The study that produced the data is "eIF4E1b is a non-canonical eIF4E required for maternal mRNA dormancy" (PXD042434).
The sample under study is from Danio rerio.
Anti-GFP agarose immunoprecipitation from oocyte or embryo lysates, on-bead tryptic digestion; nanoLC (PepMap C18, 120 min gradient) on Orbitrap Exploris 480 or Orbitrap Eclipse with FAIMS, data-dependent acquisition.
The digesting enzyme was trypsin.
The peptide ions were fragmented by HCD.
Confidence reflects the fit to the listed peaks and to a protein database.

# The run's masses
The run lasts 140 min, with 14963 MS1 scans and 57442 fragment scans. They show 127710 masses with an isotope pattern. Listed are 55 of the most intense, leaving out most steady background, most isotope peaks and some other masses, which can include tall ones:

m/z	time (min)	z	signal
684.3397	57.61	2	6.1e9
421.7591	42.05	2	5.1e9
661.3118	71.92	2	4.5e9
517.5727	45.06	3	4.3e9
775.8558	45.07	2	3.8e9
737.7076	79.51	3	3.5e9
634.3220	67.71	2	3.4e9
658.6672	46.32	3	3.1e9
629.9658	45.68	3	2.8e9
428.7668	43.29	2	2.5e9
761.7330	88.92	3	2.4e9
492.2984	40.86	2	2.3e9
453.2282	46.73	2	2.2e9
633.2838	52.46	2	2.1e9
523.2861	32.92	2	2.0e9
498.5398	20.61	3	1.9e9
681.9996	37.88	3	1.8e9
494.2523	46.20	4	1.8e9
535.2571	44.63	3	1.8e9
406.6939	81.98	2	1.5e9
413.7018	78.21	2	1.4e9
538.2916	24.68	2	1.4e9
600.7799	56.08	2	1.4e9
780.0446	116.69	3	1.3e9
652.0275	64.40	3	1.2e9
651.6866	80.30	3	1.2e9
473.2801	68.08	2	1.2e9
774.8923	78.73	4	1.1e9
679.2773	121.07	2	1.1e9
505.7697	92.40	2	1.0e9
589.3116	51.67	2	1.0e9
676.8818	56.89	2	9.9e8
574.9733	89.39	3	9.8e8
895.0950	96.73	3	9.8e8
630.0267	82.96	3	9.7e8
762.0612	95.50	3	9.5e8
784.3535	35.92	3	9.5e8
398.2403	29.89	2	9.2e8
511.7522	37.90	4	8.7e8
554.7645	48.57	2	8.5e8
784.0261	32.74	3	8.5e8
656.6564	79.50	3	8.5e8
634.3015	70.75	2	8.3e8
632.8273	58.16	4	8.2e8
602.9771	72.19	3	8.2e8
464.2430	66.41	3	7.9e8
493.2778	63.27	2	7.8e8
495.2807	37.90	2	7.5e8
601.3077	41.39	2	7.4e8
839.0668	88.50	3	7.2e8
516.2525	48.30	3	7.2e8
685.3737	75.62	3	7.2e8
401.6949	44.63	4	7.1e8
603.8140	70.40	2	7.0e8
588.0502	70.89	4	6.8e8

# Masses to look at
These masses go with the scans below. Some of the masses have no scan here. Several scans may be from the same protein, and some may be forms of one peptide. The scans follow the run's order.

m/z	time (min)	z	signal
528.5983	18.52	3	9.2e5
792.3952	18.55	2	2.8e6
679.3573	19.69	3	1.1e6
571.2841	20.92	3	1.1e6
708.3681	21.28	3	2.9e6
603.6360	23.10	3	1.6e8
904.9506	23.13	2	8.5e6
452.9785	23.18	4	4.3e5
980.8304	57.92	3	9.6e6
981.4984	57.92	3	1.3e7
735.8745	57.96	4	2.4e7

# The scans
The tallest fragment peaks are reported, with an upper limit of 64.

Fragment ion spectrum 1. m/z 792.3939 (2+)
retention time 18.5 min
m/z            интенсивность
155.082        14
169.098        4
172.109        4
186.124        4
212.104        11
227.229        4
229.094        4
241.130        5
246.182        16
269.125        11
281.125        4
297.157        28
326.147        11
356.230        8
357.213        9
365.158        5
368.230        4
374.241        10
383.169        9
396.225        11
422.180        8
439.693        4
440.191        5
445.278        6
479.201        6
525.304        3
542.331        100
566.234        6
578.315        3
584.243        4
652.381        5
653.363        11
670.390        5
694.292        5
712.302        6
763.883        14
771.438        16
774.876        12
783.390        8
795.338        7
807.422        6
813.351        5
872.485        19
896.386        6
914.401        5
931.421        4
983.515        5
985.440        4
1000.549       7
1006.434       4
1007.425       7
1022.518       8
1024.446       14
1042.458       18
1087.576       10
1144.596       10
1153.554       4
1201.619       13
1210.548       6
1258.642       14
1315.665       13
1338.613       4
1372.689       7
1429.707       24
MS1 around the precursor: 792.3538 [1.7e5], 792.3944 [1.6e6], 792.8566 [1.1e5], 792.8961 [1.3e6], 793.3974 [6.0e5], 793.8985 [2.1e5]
Ranking: {"GPGGGGGGSQTTQPAQVK": "confident"}
Matched peaks:
* 155.08 = b2
* 169.10 = int. PA
* 212.10 = b3
* 229.09 = int. GGGG
* 241.13 = a4
* 246.18 = y2
* 269.13 = b4
* 297.16 = int. QPA
* 326.15 = b5
* 356.23 = y3-H2O
* 357.21 = y3-NH3
* 365.16 = b6-H2O
* 374.24 = y3
* 383.17 = b6
* 396.23 = int. PAQV
* 422.18 = b7-H2O
* 440.19 = b7
* 445.28 = y4
* 479.20 = b8-H2O
* 525.30 = y5-NH3
* 542.33 = y5
* 566.23 = b9-H2O
* 584.24 = b9
* 653.36 = y6-NH3
* 670.39 = y6
* 694.29 = b10-H2O
* 712.30 = b10
* 763.88 = y17 2+
* 771.44 = y7
* 783.39 = parent-H2O 2+
* 795.34 = b11-H2O
* 813.35 = b11
* 872.49 = y8
* 896.39 = b12-H2O
* 914.40 = b12
* 983.52 = y9-NH3
* 1000.55 = y9
* 1024.45 = b13-H2O
* 1042.46 = b13
* 1087.58 = y10
* 1144.60 = y11
* 1201.62 = y12
* 1210.55 = b15
* 1258.64 = y13
* 1315.67 = y14
* 1338.61 = b16
* 1372.69 = y15
* 1429.71 = y16

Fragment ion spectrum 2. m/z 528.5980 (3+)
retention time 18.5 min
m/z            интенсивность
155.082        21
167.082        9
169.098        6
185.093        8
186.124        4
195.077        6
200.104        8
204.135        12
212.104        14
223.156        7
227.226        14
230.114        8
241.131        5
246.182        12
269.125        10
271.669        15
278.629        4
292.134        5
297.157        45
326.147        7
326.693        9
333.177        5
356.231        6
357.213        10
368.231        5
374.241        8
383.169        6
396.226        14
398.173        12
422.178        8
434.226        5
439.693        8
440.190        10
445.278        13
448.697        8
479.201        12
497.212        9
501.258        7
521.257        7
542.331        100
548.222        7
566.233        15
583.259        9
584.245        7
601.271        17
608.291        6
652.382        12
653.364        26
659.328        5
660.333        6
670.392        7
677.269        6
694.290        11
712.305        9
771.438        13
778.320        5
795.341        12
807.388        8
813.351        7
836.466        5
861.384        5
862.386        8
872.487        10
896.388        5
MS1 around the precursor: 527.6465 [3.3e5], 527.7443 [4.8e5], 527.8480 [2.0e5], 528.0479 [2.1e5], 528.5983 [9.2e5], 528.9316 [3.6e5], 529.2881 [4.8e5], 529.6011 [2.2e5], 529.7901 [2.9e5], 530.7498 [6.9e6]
Same neutral mass as scan 1, at another charge and at about the same time. Shared peaks include scan 1's b11, y2, y3, y4, y5, y6, y7 and y8.
Ranking: {"GPGGGGGGSQTTQPAQVK": "confident"}
Matched peaks:
* 155.08 = b2
* 169.10 = int. PA
* 200.10 = int. AQ
* 212.10 = b3
* 230.11 = int. QT
* 241.13 = a4
* 246.18 = y2
* 269.13 = b4
* 271.67 = y5 2+
* 297.16 = int. QPA
* 326.15 = b5
* 356.23 = y3-H2O
* 357.21 = y3-NH3
* 374.24 = y3
* 383.17 = b6
* 396.23 = int. PAQV
* 422.18 = b7-H2O
* 440.19 = b7
* 445.28 = y4
* 479.20 = b8-H2O
* 497.21 = b8
* 542.33 = y5
* 566.23 = b9-H2O
* 584.25 = b9
* 653.36 = y6-NH3
* 670.39 = y6
* 694.29 = b10-H2O
* 712.31 = b10
* 771.44 = y7
* 795.34 = b11-H2O
* 813.35 = b11
* 872.49 = y8
* 896.39 = b12-H2O

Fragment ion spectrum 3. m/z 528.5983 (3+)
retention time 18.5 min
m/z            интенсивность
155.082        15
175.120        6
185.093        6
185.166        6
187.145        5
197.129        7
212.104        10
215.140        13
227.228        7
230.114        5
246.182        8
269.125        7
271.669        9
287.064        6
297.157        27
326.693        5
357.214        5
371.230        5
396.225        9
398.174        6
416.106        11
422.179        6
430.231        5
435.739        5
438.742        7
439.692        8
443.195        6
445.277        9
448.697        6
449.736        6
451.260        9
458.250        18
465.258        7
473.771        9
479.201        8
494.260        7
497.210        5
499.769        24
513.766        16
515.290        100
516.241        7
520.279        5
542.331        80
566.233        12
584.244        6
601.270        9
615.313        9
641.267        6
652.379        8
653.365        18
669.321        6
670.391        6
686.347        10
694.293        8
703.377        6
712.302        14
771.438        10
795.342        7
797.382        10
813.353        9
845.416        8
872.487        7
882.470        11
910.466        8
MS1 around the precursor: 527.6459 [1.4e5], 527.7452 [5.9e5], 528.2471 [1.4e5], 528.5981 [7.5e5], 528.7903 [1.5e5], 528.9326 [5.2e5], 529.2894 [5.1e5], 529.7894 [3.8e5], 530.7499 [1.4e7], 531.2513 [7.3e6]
The same neutral mass as scan 1, at another charge and at about the same time. The peaks in common include scan 1's b10, b11, y2, y4, y5, y6, y7 and y8.
Ranking: {"GPGGGGGGSQTTQPAQVK": "confident"}
Matched peaks:
* 155.08 = b2
* 212.10 = b3
* 246.18 = y2
* 269.13 = b4
* 271.67 = y5 2+
* 297.16 = int. QPA
* 357.21 = y3-NH3
* 396.23 = int. PAQV
* 422.18 = b7-H2O
* 445.28 = y4
* 479.20 = b8-H2O
* 497.21 = b8
* 542.33 = y5
* 566.23 = b9-H2O
* 584.24 = b9
* 653.37 = y6-NH3
* 670.39 = y6
* 694.29 = b10-H2O
* 712.30 = b10
* 771.44 = y7
* 795.34 = b11-H2O
* 813.35 = b11
* 872.49 = y8

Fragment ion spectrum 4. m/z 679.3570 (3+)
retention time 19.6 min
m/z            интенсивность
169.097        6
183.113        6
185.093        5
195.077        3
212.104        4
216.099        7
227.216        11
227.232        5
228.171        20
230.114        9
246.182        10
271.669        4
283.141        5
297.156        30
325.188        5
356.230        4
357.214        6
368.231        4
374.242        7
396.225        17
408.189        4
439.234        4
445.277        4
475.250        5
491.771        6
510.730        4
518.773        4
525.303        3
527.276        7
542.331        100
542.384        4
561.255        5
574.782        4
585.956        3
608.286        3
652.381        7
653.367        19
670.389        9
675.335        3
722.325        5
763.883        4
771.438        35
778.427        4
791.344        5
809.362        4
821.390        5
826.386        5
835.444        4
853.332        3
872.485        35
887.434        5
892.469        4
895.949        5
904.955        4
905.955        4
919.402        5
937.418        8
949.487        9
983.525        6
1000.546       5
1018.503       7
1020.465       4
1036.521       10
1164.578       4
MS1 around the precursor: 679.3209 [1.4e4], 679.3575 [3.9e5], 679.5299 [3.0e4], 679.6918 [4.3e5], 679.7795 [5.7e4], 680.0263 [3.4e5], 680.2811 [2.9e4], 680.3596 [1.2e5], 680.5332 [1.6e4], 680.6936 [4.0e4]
Against scan 1, the neutral mass is about 452.28 Da heavier. The peaks in common include scan 1's y3, y4, y5, y6, y7, y8, y9 and y17 2+. Moved by the same mass: that scan's b5 to 778.43 (b10 here), b6 to 835.44 (b11 here), b7 to 892.47 (b12 here), b9 to 1036.52 (b14 here), b10 to 1164.58 (b15 here).
Ranking: {"VKPAGGPGGGGGGSQTTQPAQVK": "confident"}
Matched peaks:
* 169.10 = int. PA
* 212.10 = int. GGP
* 216.10 = int. SQ
* 228.17 = b2
* 230.11 = int. QT
* 246.18 = y2
* 271.67 = y5 2+
* 283.14 = int. PAGG
* 297.16 = int. QPA
* 356.23 = y3-H2O
* 357.21 = y3-NH3
* 374.24 = y3
* 396.23 = int. PAQV
* 445.28 = y4
* 475.25 = b13 2+
* 491.77 = y9-H2O 2+
* 525.30 = y5-NH3
* 542.33 = y5
* 653.37 = y6-NH3
* 670.39 = y6
* 763.88 = y17 2+
* 771.44 = y7
* 778.43 = b10
* 835.44 = b11
* 872.49 = y8
* 887.43 = b21-NH3 2+
* 892.47 = b12
* 895.95 = b21 2+
* 904.96 = y21 2+
* 949.49 = b13
* 983.53 = y9-NH3
* 1000.55 = y9
* 1018.50 = b14-H2O
* 1036.52 = b14
* 1164.58 = b15

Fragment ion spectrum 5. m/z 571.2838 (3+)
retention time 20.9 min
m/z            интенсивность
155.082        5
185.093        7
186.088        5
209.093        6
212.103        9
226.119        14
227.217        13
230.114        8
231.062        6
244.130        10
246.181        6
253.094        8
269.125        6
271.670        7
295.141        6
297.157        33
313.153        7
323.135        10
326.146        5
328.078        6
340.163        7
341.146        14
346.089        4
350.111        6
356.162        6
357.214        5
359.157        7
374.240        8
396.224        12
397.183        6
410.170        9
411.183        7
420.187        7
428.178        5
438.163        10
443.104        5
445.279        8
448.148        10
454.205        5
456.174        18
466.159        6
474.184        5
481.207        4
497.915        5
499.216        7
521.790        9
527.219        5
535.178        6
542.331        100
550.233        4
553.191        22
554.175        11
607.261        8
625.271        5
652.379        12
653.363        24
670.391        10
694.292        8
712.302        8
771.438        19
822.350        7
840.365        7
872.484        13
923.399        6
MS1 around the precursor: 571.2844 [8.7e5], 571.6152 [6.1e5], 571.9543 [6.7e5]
Against scan 1, the neutral mass is about 128.06 Da heavier. The peaks in common include that scan's y2, y3, y4, y5, y6, y7 and y8. Moved by the same mass: scan 1's b3 to 340.16 (b5 here), b4 to 397.18 (b6 here), b5 to 454.21 (b7 here), b9 to 712.30 (b11 here), b10 to 840.37 (b12 here).
Ranking: {"AGGPGGGGGGSQTTQPAQVK": "confident"}
Matched peaks:
* 155.08 = int. GP
* 186.09 = b3
* 212.10 = int. GGP
* 226.12 = int. QP
* 230.11 = int. QT
* 246.18 = y2
* 269.13 = int. GGPG
* 271.67 = y5 2+
* 297.16 = int. QPA
* 326.15 = int. PGGGG
* 340.16 = b5
* 357.21 = y3-NH3
* 374.24 = y3
* 396.22 = int. PAQV
* 397.18 = b6
* 445.28 = y4
* 454.21 = b7
* 542.33 = y5
* 550.23 = b9-H2O
* 607.26 = b10-H2O
* 625.27 = b10
* 653.36 = y6-NH3
* 670.39 = y6
* 694.29 = b11-H2O
* 712.30 = b11
* 771.44 = y7
* 822.35 = b12-H2O
* 840.37 = b12
* 872.48 = y8
* 923.40 = b13-H2O

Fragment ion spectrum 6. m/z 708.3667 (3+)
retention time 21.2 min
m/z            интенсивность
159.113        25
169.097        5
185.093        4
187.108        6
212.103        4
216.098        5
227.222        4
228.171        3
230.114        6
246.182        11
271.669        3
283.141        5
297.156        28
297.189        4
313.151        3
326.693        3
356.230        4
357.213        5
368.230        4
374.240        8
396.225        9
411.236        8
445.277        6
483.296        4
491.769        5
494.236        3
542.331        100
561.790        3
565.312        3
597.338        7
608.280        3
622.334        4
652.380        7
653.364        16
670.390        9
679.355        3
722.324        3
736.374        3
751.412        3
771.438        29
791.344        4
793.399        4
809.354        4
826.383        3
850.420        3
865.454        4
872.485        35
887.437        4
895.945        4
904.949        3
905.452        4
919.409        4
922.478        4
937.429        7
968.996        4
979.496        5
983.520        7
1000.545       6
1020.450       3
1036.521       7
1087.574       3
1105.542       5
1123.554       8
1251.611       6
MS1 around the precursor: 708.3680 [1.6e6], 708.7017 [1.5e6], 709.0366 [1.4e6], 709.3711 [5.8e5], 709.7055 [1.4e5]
Compared with scan 4, this peptide measures about 87.03 Da heavier. The peaks in common include that scan's y4, y5, y5 2+, y6, y7, y8, y9 and y21 2+. Moved by the same mass: that scan's b10 to 865.45 (b11 here), b11 to 922.48 (b12 here), b12 to 979.50 (b13 here), b13 to 1036.52 (b14 here), b14 to 1123.55 (b15 here).
Ranking: {"SVKPAGGPGGGGGGSQTTQPAQVK": "confident"}
Matched peaks:
* 159.11 = a2
* 169.10 = b2-H2O
* 187.11 = b2
* 212.10 = int. GGP
* 216.10 = int. SQ
* 228.17 = y2-H2O
* 230.11 = int. QT
* 246.18 = y2
* 271.67 = y5 2+
* 283.14 = int. PAGG
* 297.16 = int. QPA
* 297.19 = b3-H2O
* 356.23 = y3-H2O
* 357.21 = y3-NH3
* 374.24 = y3
* 396.23 = int. PAQV
* 445.28 = y4
* 483.30 = b5
* 491.77 = y9-H2O 2+
* 542.33 = y5
* 597.34 = b7
* 653.36 = y6-NH3
* 670.39 = y6
* 679.36 = y23 3+
* 751.41 = b9
* 771.44 = y7
* 865.45 = b11
* 872.49 = y8
* 895.95 = y21-H2O 2+
* 904.95 = y21 2+
* 905.45 = b12-NH3
* 922.48 = b12
* 969.00 = y22 2+
* 979.50 = b13
* 983.52 = y9-NH3
* 1000.55 = y9
* 1036.52 = b14
* 1087.57 = y10
* 1105.54 = b15-H2O
* 1123.55 = b15
* 1251.61 = b16

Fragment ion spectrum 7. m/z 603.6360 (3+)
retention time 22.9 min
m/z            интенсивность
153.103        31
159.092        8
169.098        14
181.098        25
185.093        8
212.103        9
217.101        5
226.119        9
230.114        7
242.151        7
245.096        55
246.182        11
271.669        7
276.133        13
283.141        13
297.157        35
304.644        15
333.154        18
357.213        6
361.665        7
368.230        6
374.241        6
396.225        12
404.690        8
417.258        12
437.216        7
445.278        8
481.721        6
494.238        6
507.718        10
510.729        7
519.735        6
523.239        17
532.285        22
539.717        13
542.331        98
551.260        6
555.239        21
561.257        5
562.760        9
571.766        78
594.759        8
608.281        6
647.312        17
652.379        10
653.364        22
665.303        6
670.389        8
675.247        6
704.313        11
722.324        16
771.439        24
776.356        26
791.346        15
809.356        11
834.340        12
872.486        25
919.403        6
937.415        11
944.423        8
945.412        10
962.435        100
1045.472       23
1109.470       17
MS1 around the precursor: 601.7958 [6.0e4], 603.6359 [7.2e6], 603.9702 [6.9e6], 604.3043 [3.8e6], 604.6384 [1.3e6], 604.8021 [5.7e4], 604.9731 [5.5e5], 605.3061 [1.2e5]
Relative to scan 5, this peptide measures about 97.06 Da heavier. The peaks in common include that scan's y2, y3, y4, y5, y5 2+, y6, y7 and y8. Moved by the same mass: scan 5's b3 to 283.14 (b4 here), b5 to 437.22 (b6 here), b6 to 494.24 (b7 here), b7 to 551.26 (b8 here), b10 to 722.32 (b11 here).
Ranking: {"PAGGPGGGGGGSQTTQPAQVK": "confident"}
Matched peaks:
* 169.10 = b2
* 212.10 = int. GGP
* 226.12 = b3
* 246.18 = y2
* 271.67 = y5 2+
* 283.14 = b4
* 297.16 = int. QPA
* 357.21 = y3-NH3
* 374.24 = y3
* 396.23 = int. PAQV
* 437.22 = b6
* 445.28 = y4
* 494.24 = b7
* 542.33 = y5
* 551.26 = b8
* 608.28 = b9
* 653.36 = y6-NH3
* 665.30 = b10
* 670.39 = y6
* 704.31 = b11-H2O
* 722.32 = b11
* 771.44 = y7
* 791.35 = b12-H2O
* 809.36 = b12
* 872.49 = y8
* 919.40 = b13-H2O
* 937.42 = b13

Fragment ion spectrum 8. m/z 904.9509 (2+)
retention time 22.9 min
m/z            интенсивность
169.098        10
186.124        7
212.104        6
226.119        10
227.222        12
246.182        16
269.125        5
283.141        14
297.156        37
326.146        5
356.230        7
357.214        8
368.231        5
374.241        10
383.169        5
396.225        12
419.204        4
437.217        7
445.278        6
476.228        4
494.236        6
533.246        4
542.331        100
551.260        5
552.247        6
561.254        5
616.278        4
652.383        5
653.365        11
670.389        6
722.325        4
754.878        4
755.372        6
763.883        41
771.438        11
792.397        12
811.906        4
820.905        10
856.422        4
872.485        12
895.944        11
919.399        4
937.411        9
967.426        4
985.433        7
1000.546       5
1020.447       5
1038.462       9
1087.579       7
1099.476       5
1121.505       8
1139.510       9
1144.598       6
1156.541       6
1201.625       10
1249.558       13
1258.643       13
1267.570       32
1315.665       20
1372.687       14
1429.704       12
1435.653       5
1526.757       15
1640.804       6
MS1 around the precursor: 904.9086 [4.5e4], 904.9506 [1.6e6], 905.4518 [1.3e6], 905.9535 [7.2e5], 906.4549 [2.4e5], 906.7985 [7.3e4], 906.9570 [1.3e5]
The same neutral mass as scan 7, in a different charge state and at about the same time. Shared peaks include scan 7's b13, y2, y3, y4, y5, y6, y7 and y8.
Ranking: {"PAGGPGGGGGGSQTTQPAQVK": "confident"}
Matched peaks:
* 169.10 = b2
* 212.10 = int. GGP
* 226.12 = b3
* 246.18 = y2
* 269.13 = int. GGPG
* 283.14 = b4
* 297.16 = int. QPA
* 326.15 = int. PGGGG
* 356.23 = y3-H2O
* 357.21 = y3-NH3
* 374.24 = y3
* 383.17 = int. PGGGGG
* 396.23 = int. PAQV
* 419.20 = b6-H2O
* 437.22 = b6
* 445.28 = y4
* 476.23 = b7-H2O
* 494.24 = b7
* 533.25 = b8-H2O
* 542.33 = y5
* 551.26 = b8
* 653.37 = y6-NH3
* 670.39 = y6
* 722.33 = b11
* 754.88 = y17-H2O 2+
* 755.37 = y17-NH3 2+
* 763.88 = y17 2+
* 771.44 = y7
* 792.40 = y18 2+
* 811.91 = y19-H2O 2+
* 820.91 = y19 2+
* 856.42 = y20 2+
* 872.49 = y8
* 895.94 = parent-H2O 2+
* 919.40 = b13-H2O
* 937.41 = b13
* 1000.55 = y9
* 1020.45 = b14-H2O
* 1038.46 = b14
* 1087.58 = y10
* 1121.51 = b15-H2O
* 1139.51 = b15
* 1144.60 = y11
* 1201.63 = y12
* 1249.56 = b16-H2O
* 1258.64 = y13
* 1267.57 = b16
* 1315.67 = y14
* 1372.69 = y15
* 1429.70 = y16
* 1435.65 = b18
* 1526.76 = y17
* 1640.80 = y19

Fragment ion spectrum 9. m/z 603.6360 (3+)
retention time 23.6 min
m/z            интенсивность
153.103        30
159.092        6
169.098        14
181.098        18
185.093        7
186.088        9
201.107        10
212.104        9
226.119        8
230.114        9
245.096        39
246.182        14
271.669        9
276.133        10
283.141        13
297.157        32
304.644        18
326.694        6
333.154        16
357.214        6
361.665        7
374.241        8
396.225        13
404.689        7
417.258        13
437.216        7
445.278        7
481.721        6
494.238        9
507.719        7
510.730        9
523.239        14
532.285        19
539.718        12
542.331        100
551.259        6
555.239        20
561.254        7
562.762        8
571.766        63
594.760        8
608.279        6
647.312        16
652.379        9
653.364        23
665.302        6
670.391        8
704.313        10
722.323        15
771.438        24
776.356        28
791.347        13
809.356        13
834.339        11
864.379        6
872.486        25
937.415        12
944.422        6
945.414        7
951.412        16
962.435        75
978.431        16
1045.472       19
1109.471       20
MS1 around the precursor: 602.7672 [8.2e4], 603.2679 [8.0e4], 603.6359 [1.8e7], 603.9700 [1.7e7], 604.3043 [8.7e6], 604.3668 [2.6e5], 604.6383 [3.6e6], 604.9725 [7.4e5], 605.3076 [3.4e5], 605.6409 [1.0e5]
The same precursor as scan 7. The peaks in common include that scan's y2, y3, y4, y5, y5 2+, y6, y7 and y8.
Ranking: {"PAGGPGGGGGGSQTTQPAQVK": "confident"}
Matched peaks:
* 169.10 = b2
* 186.09 = int. AGG
* 212.10 = int. GGP
* 226.12 = b3
* 246.18 = y2
* 271.67 = y5 2+
* 283.14 = b4
* 297.16 = int. QPA
* 357.21 = y3-NH3
* 374.24 = y3
* 396.23 = int. PAQV
* 437.22 = b6
* 445.28 = y4
* 494.24 = b7
* 542.33 = y5
* 551.26 = b8
* 608.28 = b9
* 653.36 = y6-NH3
* 665.30 = b10
* 670.39 = y6
* 704.31 = b11-H2O
* 722.32 = b11
* 771.44 = y7
* 791.35 = b12-H2O
* 809.36 = b12
* 872.49 = y8
* 937.42 = b13

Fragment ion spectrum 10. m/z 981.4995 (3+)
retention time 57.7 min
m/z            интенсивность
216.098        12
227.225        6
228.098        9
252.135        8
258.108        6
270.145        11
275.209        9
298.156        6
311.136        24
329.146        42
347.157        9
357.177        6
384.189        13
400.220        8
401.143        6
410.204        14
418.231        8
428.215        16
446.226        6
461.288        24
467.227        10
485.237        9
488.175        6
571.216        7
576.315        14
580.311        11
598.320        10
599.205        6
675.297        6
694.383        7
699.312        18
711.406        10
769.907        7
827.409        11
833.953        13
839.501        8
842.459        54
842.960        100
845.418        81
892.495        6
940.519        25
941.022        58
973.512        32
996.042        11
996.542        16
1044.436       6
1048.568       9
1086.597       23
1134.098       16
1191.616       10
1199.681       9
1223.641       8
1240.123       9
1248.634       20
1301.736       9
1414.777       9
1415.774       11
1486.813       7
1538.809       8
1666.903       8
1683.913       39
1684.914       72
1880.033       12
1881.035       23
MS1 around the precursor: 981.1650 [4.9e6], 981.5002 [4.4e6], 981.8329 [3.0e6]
Ranking: {"ASSTVNN[Deamidated]GNSQPVPTANTIIKPGDDWKK at M+2": "tentative", "ASSTVNNGN[Deamidated]SQPVPTANTIIKPGDDWKK at M+2": "doubtful", "ASSTVNNGNSQ[Deamidated]PVPTANTIIKPGDDWKK at M+2": "doubtful", "ASSTVN[Deamidated]NGNSQPVPTANTIIKPGDDWKK at M+2": "doubtful"}
Matched peaks under the best match:
* 216.10 = int. SQ
* 228.10 = b3-H2O
* 252.14 = int. PTA-H2O
* 270.15 = int. PTA
* 275.21 = y2
* 329.15 = b4-H2O
* 347.16 = b4
* 384.19 = int. PTAN
* 400.22 = int. ANTI
* 401.14 = int. NN[Deamidated]GN
* 418.23 = a5
* 428.22 = b5-H2O
* 446.23 = b5
* 461.29 = y3
* 485.24 = int. PTANT
* 571.22 = int. PGDDW
* 576.32 = y4
* 580.31 = int. PVPTAN
* 598.32 = int. PTANTI
* 675.30 = b7
* 699.31 = int. PGDDWK
* 827.41 = y7-H2O
* 833.95 = y15-NH3 2+
* 842.46 = y15 2+
* 842.96 = y15 2+ 13C
* 845.42 = y7
* 940.52 = y17 2+
* 941.02 = y17 2+ 13C
* 973.51 = y8
* 996.04 = y18-NH3 2+
* 996.54 = y18-NH3 2+ 13C
* 1086.60 = y9
* 1199.68 = y10
* 1414.78 = y12
* 1415.77 = y12 13C
* 1683.91 = y15
* 1684.91 = y15 13C
* 1880.03 = y17
* 1881.04 = y17 13C

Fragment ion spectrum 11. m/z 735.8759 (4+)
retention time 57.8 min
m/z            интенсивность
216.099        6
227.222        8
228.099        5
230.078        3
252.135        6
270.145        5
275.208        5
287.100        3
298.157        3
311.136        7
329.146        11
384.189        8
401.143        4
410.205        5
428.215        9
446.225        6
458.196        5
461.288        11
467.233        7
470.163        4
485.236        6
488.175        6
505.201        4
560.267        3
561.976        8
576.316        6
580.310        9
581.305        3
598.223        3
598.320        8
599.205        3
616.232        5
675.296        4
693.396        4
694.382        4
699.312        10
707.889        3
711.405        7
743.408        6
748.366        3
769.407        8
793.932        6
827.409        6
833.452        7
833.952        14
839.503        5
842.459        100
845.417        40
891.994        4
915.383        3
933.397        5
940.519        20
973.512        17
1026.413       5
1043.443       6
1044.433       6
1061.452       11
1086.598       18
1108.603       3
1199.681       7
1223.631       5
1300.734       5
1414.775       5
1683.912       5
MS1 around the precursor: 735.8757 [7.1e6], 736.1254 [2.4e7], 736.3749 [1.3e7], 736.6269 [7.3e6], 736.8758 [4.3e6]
Ranking: {"ASSTVNN[Deamidated]GNSQPVPTANTIIKPGDDWKK": "fairly confident"}
Matched peaks:
* 216.10 = int. SQ
* 228.10 = b3-H2O
* 230.08 = int. NN[Deamidated]
* 252.14 = int. PTA-H2O
* 270.15 = int. PTA
* 275.21 = y2
* 287.10 = int. NN[Deamidated]G
* 329.15 = b4-H2O
* 384.19 = int. PTAN
* 401.14 = int. NN[Deamidated]GN
* 428.22 = b5-H2O
* 446.23 = b5
* 461.29 = y3
* 485.24 = int. PTANT
* 560.27 = b6
* 561.98 = y15 3+
* 576.32 = y4
* 580.31 = int. PVPTAN
* 598.32 = int. PTANTI
* 675.30 = b7
* 699.31 = int. PGDDWK
* 707.89 = y12 2+
* 743.41 = y13 2+
* 748.37 = y6
* 793.93 = y14 2+
* 827.41 = y7-H2O
* 833.45 = y15-H2O 2+
* 833.95 = y15-NH3 2+
* 842.46 = y15 2+
* 845.42 = y7
* 891.99 = y16 2+
* 915.38 = b10-H2O
* 933.40 = b10
* 940.52 = y17 2+
* 973.51 = y8
* 1043.44 = b11-H2O
* 1044.43 = b11-NH3
* 1061.45 = b11
* 1086.60 = y9
* 1199.68 = y10
* 1300.73 = y11
* 1414.78 = y12
* 1683.91 = y15

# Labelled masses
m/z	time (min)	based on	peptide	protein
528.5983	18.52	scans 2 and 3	GPGGGGGGSQTTQPAQVK	ddx6
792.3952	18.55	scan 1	GPGGGGGGSQTTQPAQVK	ddx6
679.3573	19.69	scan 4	VKPAGGPGGGGGGSQTTQPAQVK	ddx6
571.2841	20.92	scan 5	AGGPGGGGGGSQTTQPAQVK	ddx6
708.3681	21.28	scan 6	SVKPAGGPGGGGGGSQTTQPAQVK	ddx6
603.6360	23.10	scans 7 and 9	PAGGPGGGGGGSQTTQPAQVK	ddx6
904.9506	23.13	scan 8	PAGGPGGGGGGSQTTQPAQVK	ddx6
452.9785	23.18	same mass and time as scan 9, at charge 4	PAGGPGGGGGGSQTTQPAQVK	ddx6
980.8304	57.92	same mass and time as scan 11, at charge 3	ASSTVNN[Deamidated]GNSQPVPTANTIIKPGDDWKK	ddx6
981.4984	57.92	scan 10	ASSTVNN[Deamidated]GNSQPVPTANTIIKPGDDWKK at M+2 (uncertain)	ddx6
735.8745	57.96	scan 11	ASSTVNN[Deamidated]GNSQPVPTANTIIKPGDDWKK	ddx6

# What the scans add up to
- Scans 1, 2, 3, 4, 5, 6, 7, 8, 9, 10 and 11: 6 peptides of Probable ATP-dependent RNA helicase DDX6 (ddx6, A0AC58HUN9). These scans cover residues 24-75 of its 484 residues.